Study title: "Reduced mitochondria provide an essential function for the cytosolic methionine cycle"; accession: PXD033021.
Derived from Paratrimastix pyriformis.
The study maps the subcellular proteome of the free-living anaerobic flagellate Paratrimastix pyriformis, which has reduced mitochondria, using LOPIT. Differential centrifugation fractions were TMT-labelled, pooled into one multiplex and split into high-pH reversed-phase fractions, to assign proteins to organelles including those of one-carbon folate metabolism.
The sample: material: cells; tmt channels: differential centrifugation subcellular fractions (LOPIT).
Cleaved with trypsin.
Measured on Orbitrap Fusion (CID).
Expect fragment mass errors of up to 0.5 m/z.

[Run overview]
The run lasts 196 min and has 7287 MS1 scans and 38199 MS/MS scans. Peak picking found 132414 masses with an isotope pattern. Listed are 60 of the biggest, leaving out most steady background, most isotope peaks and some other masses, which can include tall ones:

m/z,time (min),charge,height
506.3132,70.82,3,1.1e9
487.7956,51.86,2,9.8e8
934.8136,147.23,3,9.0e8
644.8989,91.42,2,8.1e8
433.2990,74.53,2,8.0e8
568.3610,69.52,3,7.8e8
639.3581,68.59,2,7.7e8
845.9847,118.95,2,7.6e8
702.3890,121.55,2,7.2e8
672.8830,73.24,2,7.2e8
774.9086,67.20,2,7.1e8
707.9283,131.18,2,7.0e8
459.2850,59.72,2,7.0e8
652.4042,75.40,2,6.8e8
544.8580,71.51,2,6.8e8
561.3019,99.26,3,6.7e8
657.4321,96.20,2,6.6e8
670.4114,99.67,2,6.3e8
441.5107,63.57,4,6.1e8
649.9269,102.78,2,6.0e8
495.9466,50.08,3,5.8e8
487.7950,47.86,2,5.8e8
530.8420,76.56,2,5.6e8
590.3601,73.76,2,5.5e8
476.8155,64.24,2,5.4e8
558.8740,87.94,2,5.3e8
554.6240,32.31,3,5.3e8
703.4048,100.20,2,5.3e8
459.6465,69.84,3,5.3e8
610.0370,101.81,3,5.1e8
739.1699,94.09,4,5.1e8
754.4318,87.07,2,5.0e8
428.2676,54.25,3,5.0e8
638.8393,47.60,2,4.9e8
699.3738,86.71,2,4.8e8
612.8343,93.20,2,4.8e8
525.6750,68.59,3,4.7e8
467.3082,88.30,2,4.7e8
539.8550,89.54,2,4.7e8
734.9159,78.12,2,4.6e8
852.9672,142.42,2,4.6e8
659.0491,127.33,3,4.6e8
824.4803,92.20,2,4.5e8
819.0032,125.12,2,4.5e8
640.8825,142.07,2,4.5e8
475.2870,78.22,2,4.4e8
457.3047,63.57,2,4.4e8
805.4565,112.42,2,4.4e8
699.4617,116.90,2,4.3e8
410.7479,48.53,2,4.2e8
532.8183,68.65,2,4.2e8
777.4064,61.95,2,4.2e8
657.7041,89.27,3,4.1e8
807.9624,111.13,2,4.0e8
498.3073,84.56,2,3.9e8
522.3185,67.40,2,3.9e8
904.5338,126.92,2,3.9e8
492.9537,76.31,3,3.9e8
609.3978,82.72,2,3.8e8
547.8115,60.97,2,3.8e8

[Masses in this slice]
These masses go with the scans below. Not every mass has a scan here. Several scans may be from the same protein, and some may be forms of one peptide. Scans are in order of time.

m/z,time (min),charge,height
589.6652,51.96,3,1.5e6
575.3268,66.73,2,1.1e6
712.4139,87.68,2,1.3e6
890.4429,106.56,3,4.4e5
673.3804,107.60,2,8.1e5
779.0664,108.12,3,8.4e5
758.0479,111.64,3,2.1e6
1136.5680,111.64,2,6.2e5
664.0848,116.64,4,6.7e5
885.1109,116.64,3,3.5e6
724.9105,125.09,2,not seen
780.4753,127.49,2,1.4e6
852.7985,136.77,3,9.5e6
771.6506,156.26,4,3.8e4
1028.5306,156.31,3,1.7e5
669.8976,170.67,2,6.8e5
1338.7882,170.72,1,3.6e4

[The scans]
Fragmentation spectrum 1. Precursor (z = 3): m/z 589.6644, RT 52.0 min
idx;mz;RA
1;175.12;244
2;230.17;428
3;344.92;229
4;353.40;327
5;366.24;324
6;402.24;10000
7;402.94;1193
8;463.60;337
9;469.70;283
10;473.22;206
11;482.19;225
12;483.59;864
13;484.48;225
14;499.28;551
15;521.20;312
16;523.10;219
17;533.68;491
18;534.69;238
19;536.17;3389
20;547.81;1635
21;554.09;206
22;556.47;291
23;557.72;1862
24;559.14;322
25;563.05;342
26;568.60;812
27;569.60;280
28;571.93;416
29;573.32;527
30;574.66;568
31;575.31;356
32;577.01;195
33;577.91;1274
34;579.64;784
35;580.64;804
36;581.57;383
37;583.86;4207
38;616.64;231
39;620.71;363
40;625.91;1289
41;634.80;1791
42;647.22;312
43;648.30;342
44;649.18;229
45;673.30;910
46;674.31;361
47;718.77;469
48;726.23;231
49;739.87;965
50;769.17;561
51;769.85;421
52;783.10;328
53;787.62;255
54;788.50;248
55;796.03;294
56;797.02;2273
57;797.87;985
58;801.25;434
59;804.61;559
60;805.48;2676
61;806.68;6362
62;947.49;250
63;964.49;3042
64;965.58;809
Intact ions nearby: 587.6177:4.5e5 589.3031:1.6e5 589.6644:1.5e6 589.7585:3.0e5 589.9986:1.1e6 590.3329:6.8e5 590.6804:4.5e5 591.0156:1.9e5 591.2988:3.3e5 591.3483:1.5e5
Match: (tmt)-TK(tmt)DYQSSPLNR - 0.95
Ions assigned: 175.12 y1, 402.24 y3, 483.59 b4++, 499.28 y4, 547.81 b5++, 583.86 p-H2O+++, 625.91 b7-H2O++, 634.80 b7++, 673.30 y6, 674.31 y6 M+1, 739.87 b9++, 797.02 b10++, 964.49 y8, 965.58 y8 M+1

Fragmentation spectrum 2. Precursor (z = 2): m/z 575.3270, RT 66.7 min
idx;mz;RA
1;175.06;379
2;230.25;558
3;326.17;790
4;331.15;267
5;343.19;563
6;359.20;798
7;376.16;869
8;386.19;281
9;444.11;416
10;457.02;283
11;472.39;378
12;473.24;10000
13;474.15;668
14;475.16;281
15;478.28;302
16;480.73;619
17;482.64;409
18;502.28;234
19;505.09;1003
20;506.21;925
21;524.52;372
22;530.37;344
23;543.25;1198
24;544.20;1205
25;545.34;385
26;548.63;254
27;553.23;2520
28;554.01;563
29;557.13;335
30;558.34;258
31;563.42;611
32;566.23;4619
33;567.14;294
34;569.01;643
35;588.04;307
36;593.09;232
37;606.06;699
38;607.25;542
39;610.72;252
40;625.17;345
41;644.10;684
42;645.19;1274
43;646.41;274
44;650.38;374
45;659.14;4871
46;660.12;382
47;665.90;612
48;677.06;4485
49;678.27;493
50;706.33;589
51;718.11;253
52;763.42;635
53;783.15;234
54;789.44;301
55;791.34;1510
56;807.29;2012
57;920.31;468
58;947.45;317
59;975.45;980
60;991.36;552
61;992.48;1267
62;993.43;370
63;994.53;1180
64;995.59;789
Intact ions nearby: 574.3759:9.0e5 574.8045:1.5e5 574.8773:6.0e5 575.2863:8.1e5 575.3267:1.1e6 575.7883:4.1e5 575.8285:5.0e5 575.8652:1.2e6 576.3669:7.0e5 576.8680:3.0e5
Match: (tmt)-EFTVTPAR - 0.85; alternatively another sequence or form - 0.15
Ions assigned: 175.06 y1, 326.17 y3-NH3, 331.15 a1, 343.19 y3, 359.20 b1, 444.11 y4, 478.28 a2, 506.21 b2, 543.25 y5, 566.23 p-H2O++, 706.33 b4, 789.44 b5-H2O, 791.34 y7, 807.29 b5, 947.45 a7, 975.45 b7

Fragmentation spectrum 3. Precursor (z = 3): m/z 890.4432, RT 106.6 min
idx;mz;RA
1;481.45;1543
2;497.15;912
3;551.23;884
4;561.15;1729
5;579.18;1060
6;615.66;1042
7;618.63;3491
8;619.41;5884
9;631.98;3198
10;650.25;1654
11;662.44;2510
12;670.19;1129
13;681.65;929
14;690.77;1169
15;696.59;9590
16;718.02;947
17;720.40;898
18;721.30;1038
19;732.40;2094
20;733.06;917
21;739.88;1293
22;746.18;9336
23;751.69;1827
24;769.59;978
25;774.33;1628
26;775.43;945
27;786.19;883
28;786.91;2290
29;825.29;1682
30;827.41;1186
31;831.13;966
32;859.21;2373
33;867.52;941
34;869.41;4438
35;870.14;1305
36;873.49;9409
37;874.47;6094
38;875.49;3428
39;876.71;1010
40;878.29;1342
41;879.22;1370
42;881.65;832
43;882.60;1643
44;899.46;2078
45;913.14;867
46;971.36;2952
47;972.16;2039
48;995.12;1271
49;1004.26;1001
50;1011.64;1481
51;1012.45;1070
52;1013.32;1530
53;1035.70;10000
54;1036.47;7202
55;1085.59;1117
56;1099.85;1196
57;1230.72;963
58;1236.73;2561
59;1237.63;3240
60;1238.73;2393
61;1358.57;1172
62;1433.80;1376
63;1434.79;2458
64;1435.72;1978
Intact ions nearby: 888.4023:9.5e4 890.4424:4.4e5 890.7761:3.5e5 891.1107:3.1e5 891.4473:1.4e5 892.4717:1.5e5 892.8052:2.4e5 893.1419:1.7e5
Match: (tmt)-TPAFQVPQMGM(ox)PQGEYGNDK(tmt) - 0.50; alternatively (tmt)-TPAFQVPQM(ox)GMPQGEYGNDK(tmt) - 0.50
Same sequence; the site is what is uncertain.
Ions assigned (first sequence): 481.45 b3-H2O, 662.44 y4, 721.30 y11++, 774.33 b5, 775.43 b5 M+1, 825.29 y5, 873.49 b6, 874.47 b6 M+1, 1011.64 y7, 1236.73 y9, 1433.80 b11

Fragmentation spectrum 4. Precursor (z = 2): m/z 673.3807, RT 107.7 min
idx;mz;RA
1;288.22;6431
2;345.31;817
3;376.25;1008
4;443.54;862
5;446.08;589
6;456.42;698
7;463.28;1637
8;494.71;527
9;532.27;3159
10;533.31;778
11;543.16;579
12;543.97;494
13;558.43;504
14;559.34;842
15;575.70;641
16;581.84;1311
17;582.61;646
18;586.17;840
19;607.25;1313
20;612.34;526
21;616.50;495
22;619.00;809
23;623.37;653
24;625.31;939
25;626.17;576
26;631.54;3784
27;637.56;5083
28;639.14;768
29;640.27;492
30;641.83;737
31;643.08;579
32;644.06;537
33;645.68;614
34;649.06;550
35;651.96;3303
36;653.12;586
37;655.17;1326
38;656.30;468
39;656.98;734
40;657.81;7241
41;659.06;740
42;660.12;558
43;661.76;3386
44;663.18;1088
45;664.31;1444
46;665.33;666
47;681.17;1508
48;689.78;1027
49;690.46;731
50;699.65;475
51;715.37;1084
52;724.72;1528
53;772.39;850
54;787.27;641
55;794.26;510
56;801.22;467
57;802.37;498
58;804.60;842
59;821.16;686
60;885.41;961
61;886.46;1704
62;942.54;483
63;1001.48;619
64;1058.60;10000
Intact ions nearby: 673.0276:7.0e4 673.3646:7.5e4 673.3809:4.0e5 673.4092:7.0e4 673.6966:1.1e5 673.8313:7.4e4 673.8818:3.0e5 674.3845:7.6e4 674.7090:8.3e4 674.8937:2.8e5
Match: (tmt)-DTLDLVGDIR - 0.95
Ions assigned: 288.22 y2, 345.31 b1, 559.34 y5 or b3, 664.31 p-H2O++, 886.46 b6, 1001.48 y9, 1058.60 b8

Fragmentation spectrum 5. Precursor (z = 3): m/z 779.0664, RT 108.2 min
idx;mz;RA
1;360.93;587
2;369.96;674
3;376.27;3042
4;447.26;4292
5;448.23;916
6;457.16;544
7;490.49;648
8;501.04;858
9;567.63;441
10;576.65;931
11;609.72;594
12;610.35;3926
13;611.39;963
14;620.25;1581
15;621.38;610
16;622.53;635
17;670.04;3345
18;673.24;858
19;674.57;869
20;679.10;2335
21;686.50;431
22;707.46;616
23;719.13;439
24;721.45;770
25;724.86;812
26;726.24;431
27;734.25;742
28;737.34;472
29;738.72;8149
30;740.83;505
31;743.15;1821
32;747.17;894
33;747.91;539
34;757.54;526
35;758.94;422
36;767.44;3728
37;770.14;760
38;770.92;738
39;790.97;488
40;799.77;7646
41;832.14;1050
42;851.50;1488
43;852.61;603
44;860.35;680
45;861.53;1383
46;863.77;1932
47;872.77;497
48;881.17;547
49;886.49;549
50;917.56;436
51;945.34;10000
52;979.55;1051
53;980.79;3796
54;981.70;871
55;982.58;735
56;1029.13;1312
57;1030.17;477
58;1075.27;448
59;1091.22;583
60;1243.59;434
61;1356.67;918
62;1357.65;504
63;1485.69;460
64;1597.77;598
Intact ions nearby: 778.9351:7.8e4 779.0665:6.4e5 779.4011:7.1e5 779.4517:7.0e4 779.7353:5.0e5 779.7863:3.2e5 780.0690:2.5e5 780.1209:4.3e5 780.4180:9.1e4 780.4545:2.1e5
Match: (tmt)-NIYSN(deam)C(cam)C(cam)TLQIQYAK(tmt) - 0.90; alternatively (tmt)-N(deam)IYSNC(cam)C(cam)TLQIQYAK(tmt) - 0.05
Same sequence; the site is what is uncertain.
Ions assigned (first sequence): 376.27 y1, 447.26 y2, 448.23 y2 M+1, 457.16 b2, 490.49 y6++, 610.35 y3, 611.39 y3 M+1, 620.25 b3, 621.38 b3 M+1, 670.04 b9-H2O++, 679.10 b9++, 707.46 b4, 721.45 y4-NH3, 743.15 b10++, 757.54 y10++, 799.77 b11++, 851.50 y5, 852.61 y5 M+1, 863.77 b12++, 945.34 b13++, 979.55 y6, 980.79 b14++, 1243.59 b8, 1356.67 b9, 1357.65 b9 M+1, 1597.77 b11

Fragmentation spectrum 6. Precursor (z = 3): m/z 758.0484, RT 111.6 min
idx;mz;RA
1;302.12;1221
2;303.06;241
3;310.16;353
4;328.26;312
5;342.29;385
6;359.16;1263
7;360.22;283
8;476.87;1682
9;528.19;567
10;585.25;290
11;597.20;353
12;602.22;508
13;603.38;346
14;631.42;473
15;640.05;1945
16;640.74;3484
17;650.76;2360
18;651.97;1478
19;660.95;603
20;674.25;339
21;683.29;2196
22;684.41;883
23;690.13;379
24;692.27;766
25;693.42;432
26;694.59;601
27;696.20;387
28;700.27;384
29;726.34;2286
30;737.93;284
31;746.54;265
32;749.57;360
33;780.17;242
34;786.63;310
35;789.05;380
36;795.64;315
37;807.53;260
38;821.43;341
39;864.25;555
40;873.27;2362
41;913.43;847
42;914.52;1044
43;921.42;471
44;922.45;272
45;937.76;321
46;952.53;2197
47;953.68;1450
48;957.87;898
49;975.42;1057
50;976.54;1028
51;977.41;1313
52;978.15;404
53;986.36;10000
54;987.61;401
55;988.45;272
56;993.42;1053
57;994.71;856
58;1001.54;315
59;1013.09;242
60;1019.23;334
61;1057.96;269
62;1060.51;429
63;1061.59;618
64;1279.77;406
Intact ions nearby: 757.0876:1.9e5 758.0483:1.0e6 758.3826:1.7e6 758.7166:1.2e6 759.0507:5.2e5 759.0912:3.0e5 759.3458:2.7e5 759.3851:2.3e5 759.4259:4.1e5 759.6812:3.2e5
Match: (ac)-MQPEPAPTVPTEPTAPQVPSR - 0.90
Ions assigned: 302.12 b2, 359.16 y3, 360.22 y3 M+1, 476.87 y9++, 528.19 b4, 597.20 a5, 640.74 y12++, 660.95 b12++, 683.29 y6, 684.41 y6 M+1, 696.20 b6, 700.27 b13-H2O++, 789.05 y15++, 873.27 y17++, 952.53 y9, 953.68 y9 M+1, 957.87 b18++, 975.42 b9-H2O, 986.36 y19++, 993.42 b9, 1279.77 y12

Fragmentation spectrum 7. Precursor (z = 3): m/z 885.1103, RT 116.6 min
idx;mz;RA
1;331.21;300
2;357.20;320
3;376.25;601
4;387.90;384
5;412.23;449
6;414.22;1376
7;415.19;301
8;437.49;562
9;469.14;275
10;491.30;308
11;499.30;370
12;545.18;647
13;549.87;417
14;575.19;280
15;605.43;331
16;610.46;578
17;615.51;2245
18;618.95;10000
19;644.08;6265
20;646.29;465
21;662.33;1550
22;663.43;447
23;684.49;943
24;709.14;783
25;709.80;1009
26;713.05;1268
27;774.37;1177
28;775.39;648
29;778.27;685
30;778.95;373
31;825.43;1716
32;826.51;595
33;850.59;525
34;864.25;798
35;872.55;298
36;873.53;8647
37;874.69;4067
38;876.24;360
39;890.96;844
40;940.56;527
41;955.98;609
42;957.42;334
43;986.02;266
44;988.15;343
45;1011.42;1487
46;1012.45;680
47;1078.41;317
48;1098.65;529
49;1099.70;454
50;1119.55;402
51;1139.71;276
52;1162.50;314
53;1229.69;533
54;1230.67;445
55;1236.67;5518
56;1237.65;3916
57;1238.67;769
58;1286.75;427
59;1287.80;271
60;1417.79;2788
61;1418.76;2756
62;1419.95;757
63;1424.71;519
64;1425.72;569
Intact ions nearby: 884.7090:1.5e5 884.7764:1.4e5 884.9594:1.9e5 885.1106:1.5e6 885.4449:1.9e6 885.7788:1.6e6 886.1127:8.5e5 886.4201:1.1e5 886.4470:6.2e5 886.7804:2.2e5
Match: (tmt)-TPAFQVPQMGMPQGEYGNDK(tmt) - 0.99
Ions assigned: 331.21 b1, 376.25 y1, 491.30 y2, 499.30 b3, 605.43 y3, 615.51 b9++, 618.95 y9++, 644.08 b10++, 646.29 b4, 662.33 y4, 663.43 y4 M+1, 684.49 y10++, 709.80 b11++, 713.05 y11++, 774.37 b5, 775.39 b5 M+1, 778.27 y12++, 825.43 y5, 826.51 y5 M+1, 850.59 b14++, 873.53 b6, 874.69 b6 M+1, 890.96 y14++, 940.56 y15++, 1011.42 y7, 1012.45 y7 M+1, 1098.65 b8, 1099.70 b8 M+1, 1229.69 b9, 1230.67 b9 M+1, 1236.67 y9, 1237.65 y9 M+1, 1286.75 b10, 1287.80 b10 M+1, 1417.79 b11, 1418.76 b11 M+1, 1424.71 y11, 1425.72 y11 M+1

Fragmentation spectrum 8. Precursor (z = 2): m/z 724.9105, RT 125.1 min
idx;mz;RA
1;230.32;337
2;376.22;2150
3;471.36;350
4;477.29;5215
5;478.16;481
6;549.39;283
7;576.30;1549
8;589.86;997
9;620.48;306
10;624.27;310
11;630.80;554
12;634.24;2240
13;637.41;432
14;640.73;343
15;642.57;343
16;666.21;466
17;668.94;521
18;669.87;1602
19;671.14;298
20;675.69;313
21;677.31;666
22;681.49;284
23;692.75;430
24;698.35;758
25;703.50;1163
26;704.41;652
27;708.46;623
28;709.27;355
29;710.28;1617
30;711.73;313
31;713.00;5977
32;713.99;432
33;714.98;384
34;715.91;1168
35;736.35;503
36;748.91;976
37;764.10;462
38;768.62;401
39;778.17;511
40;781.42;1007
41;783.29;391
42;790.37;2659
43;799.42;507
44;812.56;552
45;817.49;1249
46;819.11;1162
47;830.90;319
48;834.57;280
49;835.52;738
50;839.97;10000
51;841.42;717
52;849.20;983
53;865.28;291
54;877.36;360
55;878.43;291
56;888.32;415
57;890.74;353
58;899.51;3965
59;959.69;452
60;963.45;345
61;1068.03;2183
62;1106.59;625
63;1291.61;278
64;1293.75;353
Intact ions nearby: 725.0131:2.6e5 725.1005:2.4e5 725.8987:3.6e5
Match: (tmt)-LGAIEVPMSFR - 0.55; alternatively another sequence or form - 0.45
Ions assigned: 471.36 b3, 637.41 y5, 715.91 p-H2O++, 736.35 y6, 812.56 b6, 865.28 y7, 1106.59 y10

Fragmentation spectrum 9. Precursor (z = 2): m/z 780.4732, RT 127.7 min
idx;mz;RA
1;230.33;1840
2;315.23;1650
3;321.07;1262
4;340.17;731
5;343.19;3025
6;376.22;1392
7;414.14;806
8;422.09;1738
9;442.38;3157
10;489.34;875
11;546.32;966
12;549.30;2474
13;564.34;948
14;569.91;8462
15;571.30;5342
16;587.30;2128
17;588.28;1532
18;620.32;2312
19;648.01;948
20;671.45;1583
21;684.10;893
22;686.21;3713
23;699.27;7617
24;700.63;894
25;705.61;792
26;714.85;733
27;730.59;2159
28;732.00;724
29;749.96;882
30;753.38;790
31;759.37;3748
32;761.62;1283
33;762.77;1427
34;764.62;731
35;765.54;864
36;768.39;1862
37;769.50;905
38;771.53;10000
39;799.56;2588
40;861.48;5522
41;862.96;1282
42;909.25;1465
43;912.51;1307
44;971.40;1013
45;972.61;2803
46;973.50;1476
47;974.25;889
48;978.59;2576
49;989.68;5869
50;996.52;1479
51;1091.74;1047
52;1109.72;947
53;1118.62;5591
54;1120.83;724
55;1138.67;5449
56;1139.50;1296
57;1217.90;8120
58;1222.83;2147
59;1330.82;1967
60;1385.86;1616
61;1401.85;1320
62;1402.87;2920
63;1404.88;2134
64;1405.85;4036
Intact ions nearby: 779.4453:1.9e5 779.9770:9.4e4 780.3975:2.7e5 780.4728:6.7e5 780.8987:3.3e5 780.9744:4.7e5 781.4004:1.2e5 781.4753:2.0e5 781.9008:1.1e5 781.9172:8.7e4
Match: (tmt)-LVEQPLSILYR - 0.99
Ions assigned: 315.23 a1, 321.07 y2-NH3, 343.19 b1, 414.14 a2, 442.38 b2, 546.32 y4-H2O, 564.34 y4, 571.30 b3, 671.45 a4, 699.27 b4, 764.62 y6, 771.53 p-H2O++, 861.48 y7, 972.61 y8-NH3, 973.50 y8-NH3 M+1, 978.59 b7-H2O, 989.68 y8, 996.52 b7, 1091.74 b8-H2O, 1109.72 b8, 1118.62 y9, 1217.90 y10, 1222.83 b9, 1385.86 b10

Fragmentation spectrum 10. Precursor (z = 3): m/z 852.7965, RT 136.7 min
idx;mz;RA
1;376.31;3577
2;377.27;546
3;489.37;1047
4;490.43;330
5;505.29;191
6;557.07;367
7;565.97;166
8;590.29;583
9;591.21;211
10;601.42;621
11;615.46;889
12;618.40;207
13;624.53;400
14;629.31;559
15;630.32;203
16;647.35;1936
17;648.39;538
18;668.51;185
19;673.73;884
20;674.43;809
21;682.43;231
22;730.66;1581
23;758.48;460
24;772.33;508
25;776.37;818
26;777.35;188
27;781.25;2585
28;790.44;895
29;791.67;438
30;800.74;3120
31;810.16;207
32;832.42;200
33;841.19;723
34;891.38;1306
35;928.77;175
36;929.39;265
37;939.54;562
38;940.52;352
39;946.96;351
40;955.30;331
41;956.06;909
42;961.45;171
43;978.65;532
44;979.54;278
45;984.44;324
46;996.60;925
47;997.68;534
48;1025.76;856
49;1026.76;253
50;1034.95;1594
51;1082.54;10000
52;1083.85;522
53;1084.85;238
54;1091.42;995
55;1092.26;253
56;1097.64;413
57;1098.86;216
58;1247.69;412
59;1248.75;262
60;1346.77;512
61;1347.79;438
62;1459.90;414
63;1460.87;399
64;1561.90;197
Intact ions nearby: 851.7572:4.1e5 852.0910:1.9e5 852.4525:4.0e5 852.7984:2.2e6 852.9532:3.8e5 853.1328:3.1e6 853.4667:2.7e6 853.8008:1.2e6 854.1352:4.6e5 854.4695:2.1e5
Match: no reliable match

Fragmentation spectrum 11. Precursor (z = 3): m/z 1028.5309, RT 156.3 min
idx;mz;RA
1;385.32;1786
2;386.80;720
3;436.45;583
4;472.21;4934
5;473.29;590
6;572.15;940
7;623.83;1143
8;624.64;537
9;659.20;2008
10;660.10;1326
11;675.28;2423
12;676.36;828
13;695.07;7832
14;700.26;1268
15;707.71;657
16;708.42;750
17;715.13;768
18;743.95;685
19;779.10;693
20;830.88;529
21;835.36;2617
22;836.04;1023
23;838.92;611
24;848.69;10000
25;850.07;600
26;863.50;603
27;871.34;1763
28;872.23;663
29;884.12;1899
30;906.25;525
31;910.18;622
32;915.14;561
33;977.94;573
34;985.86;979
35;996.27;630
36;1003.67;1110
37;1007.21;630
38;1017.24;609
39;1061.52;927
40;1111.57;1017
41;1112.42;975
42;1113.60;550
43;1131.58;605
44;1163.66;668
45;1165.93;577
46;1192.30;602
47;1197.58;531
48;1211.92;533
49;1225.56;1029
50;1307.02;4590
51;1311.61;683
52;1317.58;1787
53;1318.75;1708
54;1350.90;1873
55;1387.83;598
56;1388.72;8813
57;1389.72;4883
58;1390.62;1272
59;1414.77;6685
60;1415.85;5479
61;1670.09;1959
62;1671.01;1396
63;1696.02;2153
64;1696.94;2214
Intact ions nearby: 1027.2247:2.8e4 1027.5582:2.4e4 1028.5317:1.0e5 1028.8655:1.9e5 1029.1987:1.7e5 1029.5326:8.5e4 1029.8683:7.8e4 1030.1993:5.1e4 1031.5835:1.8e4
Match: (tmt)-AGDMAPVMEDAAPALPINQVYDISPIR - 0.90
Ions assigned: 385.32 y3, 472.21 y4, 623.83 b10++, 659.20 y11++ or b11++, 675.28 b5, 676.36 b5 M+1, 695.07 b12++, 700.26 y6, 779.10 b14++, 835.36 b15++, 848.69 y15++, 863.50 y7, 871.34 b7, 872.23 b7 M+1, 884.12 y16++ or b16++, 1061.52 b19++, 1131.58 b9, 1307.02 b23++, 1317.58 b11 or y11, 1388.72 b12, 1389.72 b12 M+1, 1414.77 y12, 1415.85 y12 M+1, 1696.02 y15, 1696.94 y15 M+1

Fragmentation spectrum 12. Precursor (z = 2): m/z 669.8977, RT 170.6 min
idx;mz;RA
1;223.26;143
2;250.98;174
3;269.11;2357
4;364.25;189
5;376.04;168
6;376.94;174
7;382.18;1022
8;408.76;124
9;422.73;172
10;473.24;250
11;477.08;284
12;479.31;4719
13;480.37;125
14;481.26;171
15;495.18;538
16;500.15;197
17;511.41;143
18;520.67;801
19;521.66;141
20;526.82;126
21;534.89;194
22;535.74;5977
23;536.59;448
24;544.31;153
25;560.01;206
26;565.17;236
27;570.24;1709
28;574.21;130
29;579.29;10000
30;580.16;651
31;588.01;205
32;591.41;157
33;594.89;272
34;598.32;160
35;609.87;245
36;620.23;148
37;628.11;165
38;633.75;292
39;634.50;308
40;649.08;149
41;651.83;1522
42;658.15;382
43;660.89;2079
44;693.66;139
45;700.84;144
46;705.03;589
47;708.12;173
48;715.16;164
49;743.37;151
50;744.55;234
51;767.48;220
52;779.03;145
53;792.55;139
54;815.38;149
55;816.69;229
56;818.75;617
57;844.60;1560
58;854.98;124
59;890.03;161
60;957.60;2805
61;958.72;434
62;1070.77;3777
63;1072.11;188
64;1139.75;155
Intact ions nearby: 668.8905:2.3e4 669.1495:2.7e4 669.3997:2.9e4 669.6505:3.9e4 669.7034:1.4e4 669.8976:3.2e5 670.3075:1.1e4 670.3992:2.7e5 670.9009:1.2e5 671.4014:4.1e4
Match: (tmt)-LFGSPIILSY - 0.99
Ions assigned: 269.11 y2, 382.18 y3, 473.24 b2-NH3, 495.18 y4, 634.50 b4, 660.89 p-H2O++, 844.60 b6, 957.60 b7, 958.72 b7 M+1, 1070.77 b8

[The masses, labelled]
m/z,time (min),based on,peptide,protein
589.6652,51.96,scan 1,(tmt)-TK(tmt)DYQSSPLNR,Polypyrimidine tract-binding protein 3 (A0ABQ8USK8)
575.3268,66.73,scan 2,(tmt)-EFTVTPAR,Hydrocephalus-inducing protein (A0ABQ8UWF2)
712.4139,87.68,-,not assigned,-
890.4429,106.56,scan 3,(tmt)-TPAFQVPQMGM(ox)PQGEYGNDK(tmt) (site uncertain),Polypyrimidine tract-binding protein 3 (A0ABQ8USK8)
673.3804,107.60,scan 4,(tmt)-DTLDLVGDIR,Hydrocephalus-inducing protein (A0ABQ8UWF2)
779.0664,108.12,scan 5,(tmt)-NIYSN(deam)C(cam)C(cam)TLQIQYAK(tmt) (site uncertain),Polypyrimidine tract-binding protein 3 (A0ABQ8USK8)
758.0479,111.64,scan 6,(ac)-MQPEPAPTVPTEPTAPQVPSR,Polypyrimidine tract-binding protein 3 (A0ABQ8USK8)
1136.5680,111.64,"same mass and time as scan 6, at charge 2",(ac)-MQPEPAPTVPTEPTAPQVPSR,Polypyrimidine tract-binding protein 3 (A0ABQ8USK8)
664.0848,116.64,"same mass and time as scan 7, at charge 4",(tmt)-TPAFQVPQMGMPQGEYGNDK(tmt),Polypyrimidine tract-binding protein 3 (A0ABQ8USK8)
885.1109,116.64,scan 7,(tmt)-TPAFQVPQMGMPQGEYGNDK(tmt),Polypyrimidine tract-binding protein 3 (A0ABQ8USK8)
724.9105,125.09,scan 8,(tmt)-LGAIEVPMSFR (uncertain),"Hydrocephalus-inducing protein (A0ABQ8UWF2), if the peptide is right"
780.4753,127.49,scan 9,(tmt)-LVEQPLSILYR,Hydrocephalus-inducing protein (A0ABQ8UWF2)
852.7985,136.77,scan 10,not assigned,-
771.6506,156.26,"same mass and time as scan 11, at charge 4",(tmt)-AGDMAPVMEDAAPALPINQVYDISPIR,Hydrocephalus-inducing protein (A0ABQ8UWF2)
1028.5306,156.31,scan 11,(tmt)-AGDMAPVMEDAAPALPINQVYDISPIR,Hydrocephalus-inducing protein (A0ABQ8UWF2)
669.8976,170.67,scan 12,(tmt)-LFGSPIILSY,Polypyrimidine tract-binding protein 3 (A0ABQ8USK8)
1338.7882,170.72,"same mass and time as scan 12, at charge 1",(tmt)-LFGSPIILSY,Polypyrimidine tract-binding protein 3 (A0ABQ8USK8)

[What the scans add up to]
- Scans 1, 3, 5, 6, 7 and 12: 5 peptides of Polypyrimidine tract-binding protein 3 (PAPYR_3350, A0ABQ8USK8). These scans cover residues 1-21, 183-197, 224-243, 304-313 and 332-342 of its 1048 residues.
- Scans 2, 4, 9 and 11: 4 peptides of Hydrocephalus-inducing protein (PAPYR_1598, A0ABQ8UWF2). These scans cover residues 92-99, 660-670, 676-685 and 731-757 of its 1031 residues. Scan 8 may belong here too.